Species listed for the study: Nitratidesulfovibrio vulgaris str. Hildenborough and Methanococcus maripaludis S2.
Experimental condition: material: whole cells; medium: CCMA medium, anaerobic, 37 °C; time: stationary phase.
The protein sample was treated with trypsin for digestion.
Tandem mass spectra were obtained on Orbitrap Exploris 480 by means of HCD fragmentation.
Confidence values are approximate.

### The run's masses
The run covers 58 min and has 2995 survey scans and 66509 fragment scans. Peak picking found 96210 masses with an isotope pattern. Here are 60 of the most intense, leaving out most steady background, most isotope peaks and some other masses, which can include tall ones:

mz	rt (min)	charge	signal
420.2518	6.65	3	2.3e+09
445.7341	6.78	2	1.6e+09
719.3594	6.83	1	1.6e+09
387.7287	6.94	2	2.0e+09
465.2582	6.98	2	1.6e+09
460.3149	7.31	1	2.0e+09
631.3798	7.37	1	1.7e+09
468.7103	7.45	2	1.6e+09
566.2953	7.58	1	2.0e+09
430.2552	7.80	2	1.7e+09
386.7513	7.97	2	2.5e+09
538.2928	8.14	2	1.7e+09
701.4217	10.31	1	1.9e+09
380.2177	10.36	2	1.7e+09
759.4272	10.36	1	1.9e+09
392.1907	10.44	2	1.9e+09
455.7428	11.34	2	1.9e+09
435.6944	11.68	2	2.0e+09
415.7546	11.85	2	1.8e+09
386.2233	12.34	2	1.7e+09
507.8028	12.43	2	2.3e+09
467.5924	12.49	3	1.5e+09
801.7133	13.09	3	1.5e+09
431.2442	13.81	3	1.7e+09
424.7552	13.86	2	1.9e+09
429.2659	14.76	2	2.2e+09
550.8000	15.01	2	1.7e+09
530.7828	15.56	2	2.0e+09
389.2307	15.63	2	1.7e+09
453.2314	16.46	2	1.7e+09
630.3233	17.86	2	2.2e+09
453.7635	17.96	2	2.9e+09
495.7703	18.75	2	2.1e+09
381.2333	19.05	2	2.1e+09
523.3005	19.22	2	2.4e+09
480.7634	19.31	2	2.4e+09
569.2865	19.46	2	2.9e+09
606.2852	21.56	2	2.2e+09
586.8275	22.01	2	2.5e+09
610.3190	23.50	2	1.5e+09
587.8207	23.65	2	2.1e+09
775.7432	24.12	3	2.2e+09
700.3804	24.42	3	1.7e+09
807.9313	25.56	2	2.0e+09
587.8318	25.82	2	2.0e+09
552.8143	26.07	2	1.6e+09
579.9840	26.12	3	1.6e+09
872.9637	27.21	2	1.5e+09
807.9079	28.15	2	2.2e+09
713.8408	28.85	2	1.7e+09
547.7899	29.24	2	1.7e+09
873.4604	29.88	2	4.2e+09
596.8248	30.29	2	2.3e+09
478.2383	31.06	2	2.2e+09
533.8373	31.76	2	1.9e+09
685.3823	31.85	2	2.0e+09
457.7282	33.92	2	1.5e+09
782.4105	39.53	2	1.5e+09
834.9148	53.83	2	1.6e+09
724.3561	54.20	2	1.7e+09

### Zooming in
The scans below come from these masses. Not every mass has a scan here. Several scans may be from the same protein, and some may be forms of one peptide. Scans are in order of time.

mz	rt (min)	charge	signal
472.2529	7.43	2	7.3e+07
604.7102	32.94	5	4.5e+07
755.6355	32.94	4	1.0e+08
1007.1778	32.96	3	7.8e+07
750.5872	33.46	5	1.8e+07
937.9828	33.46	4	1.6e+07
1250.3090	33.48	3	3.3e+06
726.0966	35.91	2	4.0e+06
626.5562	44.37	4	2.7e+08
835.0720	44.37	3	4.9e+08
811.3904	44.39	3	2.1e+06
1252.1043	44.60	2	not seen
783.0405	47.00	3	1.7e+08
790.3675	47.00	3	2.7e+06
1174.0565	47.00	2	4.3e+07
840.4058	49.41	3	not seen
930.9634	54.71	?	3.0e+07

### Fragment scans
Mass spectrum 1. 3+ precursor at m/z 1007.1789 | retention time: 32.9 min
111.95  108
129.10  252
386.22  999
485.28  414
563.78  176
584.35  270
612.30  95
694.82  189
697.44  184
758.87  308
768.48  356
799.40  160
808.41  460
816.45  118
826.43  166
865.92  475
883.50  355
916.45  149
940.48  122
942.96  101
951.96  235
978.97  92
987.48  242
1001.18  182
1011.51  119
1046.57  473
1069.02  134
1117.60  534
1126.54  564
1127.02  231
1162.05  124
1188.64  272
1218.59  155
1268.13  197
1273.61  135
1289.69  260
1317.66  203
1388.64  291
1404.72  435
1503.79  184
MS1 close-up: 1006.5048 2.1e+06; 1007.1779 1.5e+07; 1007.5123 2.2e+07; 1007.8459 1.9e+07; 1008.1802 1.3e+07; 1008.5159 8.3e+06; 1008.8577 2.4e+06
Annotated peaks: 386.22 y4+, 485.28 y5+, 584.35 y6+, 697.44 y7+, 768.48 y8+, 883.50 y9+, 1046.57 y10+, 1117.60 y11+, 1188.64 y12+, 1289.69 y13+, 1404.72 y14+, 1503.79 y15+, 816.45 y16++, 612.30 b5+, 826.43 b7+, 940.48 b8+, 1011.51 b9+, 1126.54 b10+, 563.78 b10++, 1273.61 b11+, 1388.64 b12+, 694.82 b12++, 758.87 b13++, 808.41 b14++, 865.92 b15++, 916.45 b16++, 951.96 b17++, 987.48 b18++, 1069.02 b19++, 1162.05 b21++, 1218.59 b22++, 1268.13 b23++, 1317.66 b24++, 799.40 b14-H2O++, 942.96 b17-H2O++, 978.97 b18-NH3++, 1001.18 precursor-H2O+++
Putative peptide: RGHNFTLNADFDKVDTAAYDALVVPGGR (99%)

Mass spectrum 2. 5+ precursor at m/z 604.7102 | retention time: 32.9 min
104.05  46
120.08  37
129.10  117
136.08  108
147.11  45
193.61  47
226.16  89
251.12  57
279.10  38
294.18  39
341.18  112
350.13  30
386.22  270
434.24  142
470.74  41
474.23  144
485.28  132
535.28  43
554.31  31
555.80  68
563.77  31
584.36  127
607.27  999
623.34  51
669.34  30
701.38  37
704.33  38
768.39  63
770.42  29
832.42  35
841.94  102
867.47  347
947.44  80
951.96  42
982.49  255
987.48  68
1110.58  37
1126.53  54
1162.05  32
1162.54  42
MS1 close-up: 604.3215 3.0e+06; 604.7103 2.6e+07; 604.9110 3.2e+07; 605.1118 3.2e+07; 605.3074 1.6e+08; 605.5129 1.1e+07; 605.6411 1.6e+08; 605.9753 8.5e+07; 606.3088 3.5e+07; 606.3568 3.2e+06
The same neutral mass as scan 1, in a different charge state and at about the same time. Shared peaks include scan 1's b10++, b17++, b18++, b21++, y4+, y5+ and y6+.
Annotated peaks: 386.22 y4+, 193.61 y4++, 485.28 y5+, 584.36 y6+, 470.74 b8++, 563.77 b10++, 951.96 b17++, 987.48 b18++, 1162.05 b21++, 350.13 int. AYD, 120.08 imm F, 136.08 imm Y
Putative peptide: RGHNFTLNADFDKVDTAAYDALVVPGGR (90%)
Likely also present: MFGRDPKDPFSEIFK [z=3] - 147.11 y1+, 294.18 y2+, 607.27 b5+, 623.34 y5+, 770.42 y6+, 832.42 b7+, 867.47 y7+, 947.44 b8+, 982.49 y8+, 1110.58 y9+

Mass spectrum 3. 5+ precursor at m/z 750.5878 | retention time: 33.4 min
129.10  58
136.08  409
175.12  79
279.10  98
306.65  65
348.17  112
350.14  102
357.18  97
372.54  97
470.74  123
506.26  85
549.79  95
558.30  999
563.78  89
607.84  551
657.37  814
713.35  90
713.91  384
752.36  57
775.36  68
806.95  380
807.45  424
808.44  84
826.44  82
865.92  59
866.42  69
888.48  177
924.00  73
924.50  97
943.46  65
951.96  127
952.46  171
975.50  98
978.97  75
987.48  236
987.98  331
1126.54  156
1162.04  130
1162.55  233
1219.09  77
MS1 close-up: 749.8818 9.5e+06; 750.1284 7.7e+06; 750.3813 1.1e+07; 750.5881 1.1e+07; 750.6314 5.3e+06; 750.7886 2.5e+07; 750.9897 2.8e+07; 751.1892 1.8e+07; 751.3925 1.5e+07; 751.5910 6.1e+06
Compared with scan 1, this peptide measures about 729.39 Da heavier. Shared peaks include scan 1's b7+, b10+, b10++, b15++, b17++, b18++ and b21++.
Annotated peaks: 175.12 y1+, 558.30 y10++, 372.54 y10+++, 607.84 y11++, 657.37 y12++, 713.91 y13++, 806.95 y15++, 888.48 y16++, 924.00 y17++, 306.65 b5++, 713.35 b6+, 357.18 b6++, 826.44 b7+, 470.74 b8++, 506.26 b9++, 1126.54 b10+, 563.78 b10++, 865.92 b15++, 951.96 b17++, 987.48 b18++, 1162.04 b21++, 549.79 y10-NH3++, 348.17 b6-H2O++, 943.46 b17-NH3++, 978.97 b18-NH3++, 279.10 int. YD, 350.14 int. AYD, 136.08 imm Y, 807.45 y15++ M+1, 866.42 b15++ M+1, 924.50 y17++ M+1, 952.46 b17++ M+1, 987.98 b18++ M+1, 1162.55 b21++ M+1
Putative peptide: RGHNFTLNADFDKVDTAAYDALVVPGGRAPEYIR (90%)

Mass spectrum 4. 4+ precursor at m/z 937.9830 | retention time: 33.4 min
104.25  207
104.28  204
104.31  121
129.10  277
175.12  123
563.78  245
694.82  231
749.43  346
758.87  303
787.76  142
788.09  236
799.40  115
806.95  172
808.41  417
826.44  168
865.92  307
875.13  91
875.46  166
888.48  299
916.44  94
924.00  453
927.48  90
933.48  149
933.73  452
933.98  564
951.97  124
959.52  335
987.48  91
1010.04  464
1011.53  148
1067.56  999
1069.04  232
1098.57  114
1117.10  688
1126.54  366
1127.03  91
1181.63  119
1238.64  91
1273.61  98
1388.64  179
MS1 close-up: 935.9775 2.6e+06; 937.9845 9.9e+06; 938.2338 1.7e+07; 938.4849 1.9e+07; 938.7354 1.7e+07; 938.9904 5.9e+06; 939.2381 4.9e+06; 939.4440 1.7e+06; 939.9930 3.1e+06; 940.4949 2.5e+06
The same neutral mass as scan 3, in a different charge state and at about the same time. The peaks in common include that scan's b10++, b15++, b17++, b18++, y1+, y15++, y16++ and y17++.
Annotated peaks: 175.12 y1+, 749.43 y14++, 806.95 y15++, 888.48 y16++, 924.00 y17++, 959.52 y18++, 1010.04 y19++, 1067.56 y20++, 1117.10 y21++, 787.76 y22+++, 1238.64 y23++, 875.13 y24+++, 826.44 b7+, 1011.53 b9+, 1126.54 b10+, 563.78 b10++, 1273.61 b11+, 1388.64 b12+, 694.82 b12++, 758.87 b13++, 808.41 b14++, 865.92 b15++, 916.44 b16++, 951.97 b17++, 987.48 b18++, 1098.57 y10-NH3+, 799.40 b14-H2O++, 933.48 precursor-H2O++++, 933.73 precursor-NH3++++, 788.09 y22+++ M+1, 875.46 y24+++ M+1, 933.98 precursor-NH3++++ M+1
Putative peptide: RGHNFTLNADFDKVDTAAYDALVVPGGRAPEYIR (90%)

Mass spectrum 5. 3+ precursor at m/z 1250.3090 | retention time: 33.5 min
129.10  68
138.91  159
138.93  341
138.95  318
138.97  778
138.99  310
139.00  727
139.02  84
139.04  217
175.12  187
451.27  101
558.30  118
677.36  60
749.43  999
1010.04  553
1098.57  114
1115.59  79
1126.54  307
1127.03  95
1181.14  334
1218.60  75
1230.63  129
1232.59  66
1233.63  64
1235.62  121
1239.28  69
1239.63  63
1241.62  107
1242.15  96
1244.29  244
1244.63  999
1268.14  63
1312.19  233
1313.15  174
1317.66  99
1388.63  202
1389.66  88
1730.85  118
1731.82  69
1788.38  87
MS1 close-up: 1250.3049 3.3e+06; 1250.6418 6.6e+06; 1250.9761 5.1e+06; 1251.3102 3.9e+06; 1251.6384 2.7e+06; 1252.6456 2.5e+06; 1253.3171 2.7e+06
The same neutral mass as scan 4, in a different charge state and at about the same time. The peaks in common include that scan's b10+, b12+, y1+, y14++ and y19++.
Annotated peaks: 175.12 y1+, 451.27 y3+, 677.36 y5+, 1115.59 y10+, 558.30 y10++, 749.43 y14++, 1010.04 y19++, 1181.14 y22++, 1312.19 y24++, 1126.54 b10+, 1388.63 b12+, 1730.85 b15+, 1218.60 b22++, 1268.14 b23++, 1317.66 b24++, 1098.57 y10-NH3+, 1788.38 y33-NH3++, 1244.29 precursor-H2O+++, 1244.63 precursor-NH3+++
Putative peptide: RGHNFTLNADFDKVDTAAYDALVVPGGRAPEYIR (90%)

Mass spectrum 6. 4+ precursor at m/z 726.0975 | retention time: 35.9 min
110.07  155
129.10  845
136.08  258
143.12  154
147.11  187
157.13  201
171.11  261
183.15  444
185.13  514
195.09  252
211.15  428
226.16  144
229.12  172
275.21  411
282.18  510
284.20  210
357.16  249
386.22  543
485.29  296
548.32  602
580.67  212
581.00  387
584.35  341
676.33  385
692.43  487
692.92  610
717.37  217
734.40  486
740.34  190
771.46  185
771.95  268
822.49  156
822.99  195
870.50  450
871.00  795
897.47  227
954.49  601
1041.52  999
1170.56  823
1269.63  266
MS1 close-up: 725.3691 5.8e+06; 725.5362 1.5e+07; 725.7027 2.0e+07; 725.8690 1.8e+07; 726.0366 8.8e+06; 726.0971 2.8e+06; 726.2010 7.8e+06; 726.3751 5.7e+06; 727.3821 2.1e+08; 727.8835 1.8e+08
Annotated peaks: 386.22 y4+, 485.29 y5+, 584.35 y6+, 195.09 b2+, 110.07 imm H, 136.08 imm Y
Putative peptide: GHNFTLNADFDKVDTAAYDALVVPGGR with a calcium ion in place of two protons (+37.947 Da); the site is not settled (40%)

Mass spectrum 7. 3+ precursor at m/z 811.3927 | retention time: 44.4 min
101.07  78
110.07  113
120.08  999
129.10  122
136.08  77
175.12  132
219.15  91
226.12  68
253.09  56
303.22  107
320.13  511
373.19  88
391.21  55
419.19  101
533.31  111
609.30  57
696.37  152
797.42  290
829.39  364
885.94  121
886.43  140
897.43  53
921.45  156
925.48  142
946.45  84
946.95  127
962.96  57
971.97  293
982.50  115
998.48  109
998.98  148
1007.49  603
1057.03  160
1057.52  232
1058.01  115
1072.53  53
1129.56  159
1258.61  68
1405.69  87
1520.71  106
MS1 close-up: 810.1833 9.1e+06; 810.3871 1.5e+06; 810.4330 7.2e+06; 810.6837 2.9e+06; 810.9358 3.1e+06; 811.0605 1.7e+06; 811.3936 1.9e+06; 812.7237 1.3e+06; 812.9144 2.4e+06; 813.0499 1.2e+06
Annotated peaks: 175.12 y1+, 303.22 y2+, 533.31 y4+, 696.37 y5+, 797.42 y6+, 925.48 y7+, 1129.56 y9+, 1258.61 y10+, 1405.69 y11+, 1520.71 y12+, 829.39 y13++, 885.94 y14++, 921.45 y15++, 971.97 y16++, 1007.49 y17++, 1057.03 y18++, 320.13 b3+, 419.19 b4+, 962.96 y16-H2O++, 998.48 y17-H2O++, 998.98 y17-NH3++, 253.09 int. HD, 101.07 imm Q, 110.07 imm H, 120.08 imm F, 136.08 imm Y
Putative peptide: GDFVATAIHDFEGFQTYTEKR (99%)

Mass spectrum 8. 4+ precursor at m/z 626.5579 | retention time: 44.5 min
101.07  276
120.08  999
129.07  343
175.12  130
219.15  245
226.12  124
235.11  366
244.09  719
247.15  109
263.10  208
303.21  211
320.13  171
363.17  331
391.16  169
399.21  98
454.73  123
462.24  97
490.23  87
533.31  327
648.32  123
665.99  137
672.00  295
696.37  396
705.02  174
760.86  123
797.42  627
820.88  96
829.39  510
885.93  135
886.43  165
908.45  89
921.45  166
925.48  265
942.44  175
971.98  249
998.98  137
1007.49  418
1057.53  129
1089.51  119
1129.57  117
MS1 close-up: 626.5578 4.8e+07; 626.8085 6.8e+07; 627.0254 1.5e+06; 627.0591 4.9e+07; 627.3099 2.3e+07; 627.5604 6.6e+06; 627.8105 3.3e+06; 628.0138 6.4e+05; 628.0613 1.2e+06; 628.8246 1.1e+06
Compared with scan 7, this peptide measures about 71.05 Da heavier. Recurring here: scan 7's y6+, y7+, y9+, y13++, y14++, y15++, y16++ and y17++. Moved by the same mass: that scan's b4+ to 490.23 (b5+ here).
Annotated peaks: 175.12 y1+, 303.21 y2+, 533.31 y4+, 696.37 y5+, 797.42 y6+, 399.21 y6++, 925.48 y7+, 1129.57 y9+, 760.86 y12++, 829.39 y13++, 885.93 y14++, 921.45 y15++, 971.98 y16++, 648.32 y16+++, 1007.49 y17++, 672.00 y17+++, 705.02 y18+++, 129.07 b2+, 244.09 b3+, 391.16 b4+, 490.23 b5+, 908.45 y7-NH3+, 454.73 y7-NH3++, 998.98 y17-NH3++, 101.07 a2+, 363.17 a4+, 219.15 int. FV-CO, 235.11 int. DF-CO, 247.15 int. FV, 263.10 int. DF, 320.13 int. GDF, 120.08 imm F
Putative peptide: AGDFVATAIHDFEGFQTYTEKR (99%)

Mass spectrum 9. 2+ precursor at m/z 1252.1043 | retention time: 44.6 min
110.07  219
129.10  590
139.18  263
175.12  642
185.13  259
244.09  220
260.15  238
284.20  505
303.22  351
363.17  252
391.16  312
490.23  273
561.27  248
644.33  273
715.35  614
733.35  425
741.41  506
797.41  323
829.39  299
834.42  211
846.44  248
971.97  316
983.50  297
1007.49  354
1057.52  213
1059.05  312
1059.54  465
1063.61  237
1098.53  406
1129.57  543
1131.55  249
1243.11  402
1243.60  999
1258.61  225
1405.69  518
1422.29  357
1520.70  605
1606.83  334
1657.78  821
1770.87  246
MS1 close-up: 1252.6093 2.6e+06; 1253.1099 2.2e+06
The same neutral mass as scan 8, in a different charge state and at about the same time. The peaks in common include scan 8's b5+, y1+, y2+, y6+, y9+, y13++, y16++ and y17++.
Annotated peaks: 175.12 y1+, 303.22 y2+, 797.41 y6+, 1129.57 y9+, 1258.61 y10+, 1405.69 y11+, 1520.70 y12+, 1657.78 y13+, 829.39 y13++, 1770.87 y14+, 971.97 y16++, 1007.49 y17++, 244.09 b3+, 391.16 b4+, 490.23 b5+, 561.27 b6+, 733.35 b8+, 846.44 b9+, 983.50 b10+, 1098.53 b11+, 715.35 b8-H2O+, 363.17 a4+, 1243.11 precursor-H2O++, 1243.60 precursor-NH3++, 185.13 int. AI, 110.07 imm H
Putative peptide: AGDFVATAIHDFEGFQTYTEKR (99%)

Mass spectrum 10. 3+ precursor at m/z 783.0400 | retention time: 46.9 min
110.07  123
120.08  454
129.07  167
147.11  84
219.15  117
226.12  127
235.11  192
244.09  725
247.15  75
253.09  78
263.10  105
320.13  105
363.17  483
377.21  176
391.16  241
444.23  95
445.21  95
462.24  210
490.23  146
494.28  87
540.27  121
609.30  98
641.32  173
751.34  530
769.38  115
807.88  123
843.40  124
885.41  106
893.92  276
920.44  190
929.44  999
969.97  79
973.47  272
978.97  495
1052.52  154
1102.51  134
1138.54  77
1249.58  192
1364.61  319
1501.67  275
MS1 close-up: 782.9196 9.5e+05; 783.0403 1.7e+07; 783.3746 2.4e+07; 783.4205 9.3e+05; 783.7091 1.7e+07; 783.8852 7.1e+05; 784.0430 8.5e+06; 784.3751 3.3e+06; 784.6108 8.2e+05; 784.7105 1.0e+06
Against scan 9, the neutral mass is about 156.10 Da lighter. The peaks in common include that scan's b3+, b4+ and b5+. Shifted by that mass: that scan's y2+ to 147.11 (y1+ here), y6+ to 641.32 (y5+ here), y9+ to 973.47 (y8+ here), y10+ to 1102.51 (y9+ here), y11+ to 1249.58 (y10+ here).
Annotated peaks: 147.11 y1+, 377.21 y3+, 540.27 y4+, 641.32 y5+, 769.38 y6+, 973.47 y8+, 1102.51 y9+, 1249.58 y10+, 1364.61 y11+, 1501.67 y12+, 751.34 y12++, 807.88 y13++, 843.40 y14++, 893.92 y15++, 929.44 y16++, 978.97 y17++, 1052.52 y18++, 1138.54 y20++, 129.07 b2+, 244.09 b3+, 391.16 b4+, 490.23 b5+, 885.41 y15-NH3++, 920.44 y16-H2O++, 969.97 y17-H2O++, 363.17 a4+, 462.24 a5+, 219.15 int. FV-CO, 235.11 int. DF-CO, 247.15 int. FV, 253.09 int. HD, 263.10 int. DF, 320.13 int. GDF, 110.07 imm H, 120.08 imm F
Putative peptide: AGDFVATAIHDFEGFQTYTEK (99%)

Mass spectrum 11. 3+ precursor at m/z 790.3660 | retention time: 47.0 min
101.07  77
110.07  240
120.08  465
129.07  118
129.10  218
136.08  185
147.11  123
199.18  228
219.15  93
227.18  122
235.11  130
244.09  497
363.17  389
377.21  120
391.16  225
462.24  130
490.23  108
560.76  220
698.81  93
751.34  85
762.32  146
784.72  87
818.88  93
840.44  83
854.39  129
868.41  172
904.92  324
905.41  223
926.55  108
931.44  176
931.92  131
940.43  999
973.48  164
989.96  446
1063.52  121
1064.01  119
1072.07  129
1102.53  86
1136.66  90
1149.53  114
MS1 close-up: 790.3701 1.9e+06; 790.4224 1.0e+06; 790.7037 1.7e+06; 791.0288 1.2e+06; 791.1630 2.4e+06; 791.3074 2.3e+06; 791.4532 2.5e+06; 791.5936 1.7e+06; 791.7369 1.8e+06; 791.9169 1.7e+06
Against scan 10, the neutral mass is about 21.98 Da heavier. Recurring here: scan 10's b2+, b3+, b4+, b5+, y1+, y3+, y8+ and y9+. Shifted by that mass, divided by the ion's charge: scan 10's y12++ to 762.32, y13++ to 818.88, y14++ to 854.39, y15++ to 904.92, y16++ to 940.43.
Annotated peaks: 147.11 y1+, 377.21 y3+, 973.48 y8+, 1102.53 y9+, 762.32 y12++, 818.88 y13++, 854.39 y14++, 904.92 y15++, 940.43 y16++, 989.96 y17++, 1149.53 y20++, 129.07 b2+, 244.09 b3+, 391.16 b4+, 490.23 b5+, 560.76 b11++, 698.81 b13++, 129.10 y1-H2O+, 931.44 y16-H2O++, 931.92 y16-NH3++, 101.07 a2+, 363.17 a4+, 462.24 a5+, 110.07 imm H, 120.08 imm F, 136.08 imm Y
Putative peptide: AGDFVATAIHDFEGFQTYTEK + a sodium ion in place of a proton (+21.982 Da) (site open) (90%)

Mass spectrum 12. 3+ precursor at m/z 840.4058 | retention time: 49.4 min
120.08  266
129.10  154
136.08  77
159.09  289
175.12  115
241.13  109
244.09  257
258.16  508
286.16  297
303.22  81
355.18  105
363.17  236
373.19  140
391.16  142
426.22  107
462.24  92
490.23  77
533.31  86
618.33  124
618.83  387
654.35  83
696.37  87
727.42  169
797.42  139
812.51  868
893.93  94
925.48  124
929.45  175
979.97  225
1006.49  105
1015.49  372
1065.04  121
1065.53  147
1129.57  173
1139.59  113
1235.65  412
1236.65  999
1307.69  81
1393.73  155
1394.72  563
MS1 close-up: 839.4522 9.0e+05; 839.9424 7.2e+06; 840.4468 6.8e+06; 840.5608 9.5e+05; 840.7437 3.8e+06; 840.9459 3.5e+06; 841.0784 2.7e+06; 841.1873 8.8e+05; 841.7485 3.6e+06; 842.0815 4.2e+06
Against scan 8, the neutral mass is about 15.99 Da heavier. The peaks in common include that scan's b5+, y1+, y2+, y4+, y5+, y6+, y7+ and y9+. Shifted by that mass, divided by the ion's charge: that scan's y14++ to 893.93, y15++ to 929.45, y16++ to 979.97, y17++ to 1015.49.
Annotated peaks: 175.12 y1+, 303.22 y2+, 533.31 y4+, 696.37 y5+, 797.42 y6+, 925.48 y7+, 1129.57 y9+, 893.93 y14++, 929.45 y15++, 979.97 y16++, 1015.49 y17++, 1065.04 y18++, 244.09 b3+, 391.16 b4+, 490.23 b5+, 1006.49 y17-H2O++, 363.17 a4+, 120.08 imm F, 136.08 imm Y
Putative peptide: AGDFVATAIH[+15.9949]DFEGFQTYTEKR (70%)

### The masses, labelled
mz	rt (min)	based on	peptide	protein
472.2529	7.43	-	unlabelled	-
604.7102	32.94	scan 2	RGHNFTLNADFDKVDTAAYDALVVPGGR	ThiJ/PfpI family protein (Q72DD4)
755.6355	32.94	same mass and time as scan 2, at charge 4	RGHNFTLNADFDKVDTAAYDALVVPGGR	ThiJ/PfpI family protein (Q72DD4)
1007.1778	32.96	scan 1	RGHNFTLNADFDKVDTAAYDALVVPGGR	ThiJ/PfpI family protein (Q72DD4)
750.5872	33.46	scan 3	RGHNFTLNADFDKVDTAAYDALVVPGGRAPEYIR	ThiJ/PfpI family protein (Q72DD4)
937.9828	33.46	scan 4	RGHNFTLNADFDKVDTAAYDALVVPGGRAPEYIR	ThiJ/PfpI family protein (Q72DD4)
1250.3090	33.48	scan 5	RGHNFTLNADFDKVDTAAYDALVVPGGRAPEYIR	ThiJ/PfpI family protein (Q72DD4)
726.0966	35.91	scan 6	GHNFTLNADFDKVDTAAYDALVVPGGR with a calcium ion in place of two protons (+37.947 Da); the site is not settled (only a guess)	ThiJ/PfpI family protein (Q72DD4), if the peptide is right
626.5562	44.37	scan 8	AGDFVATAIHDFEGFQTYTEKR	ThiJ/PfpI family protein (Q72DD4)
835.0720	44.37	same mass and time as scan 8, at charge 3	AGDFVATAIHDFEGFQTYTEKR	ThiJ/PfpI family protein (Q72DD4)
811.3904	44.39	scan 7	GDFVATAIHDFEGFQTYTEKR	ThiJ/PfpI family protein (Q72DD4)
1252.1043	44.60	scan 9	AGDFVATAIHDFEGFQTYTEKR	ThiJ/PfpI family protein (Q72DD4)
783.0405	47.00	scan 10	AGDFVATAIHDFEGFQTYTEK	ThiJ/PfpI family protein (Q72DD4)
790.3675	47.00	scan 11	AGDFVATAIHDFEGFQTYTEK + a sodium ion in place of a proton (+21.982 Da) (site open)	ThiJ/PfpI family protein (Q72DD4)
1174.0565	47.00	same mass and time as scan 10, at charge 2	AGDFVATAIHDFEGFQTYTEK	ThiJ/PfpI family protein (Q72DD4)
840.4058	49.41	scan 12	AGDFVATAIH[+15.9949]DFEGFQTYTEKR (uncertain)	ThiJ/PfpI family protein (Q72DD4), if the peptide is right
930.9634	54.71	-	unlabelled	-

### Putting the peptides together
- Scans 1, 2, 3, 4, 5, 7, 8, 9, 10 and 11: 5 peptides of ThiJ/PfpI family protein (DVU_0995, Q72DD4, Nitratidesulfovibrio vulgaris). These scans cover residues 42-96 of its 195 residues. Scans 6 and 12 may belong here too.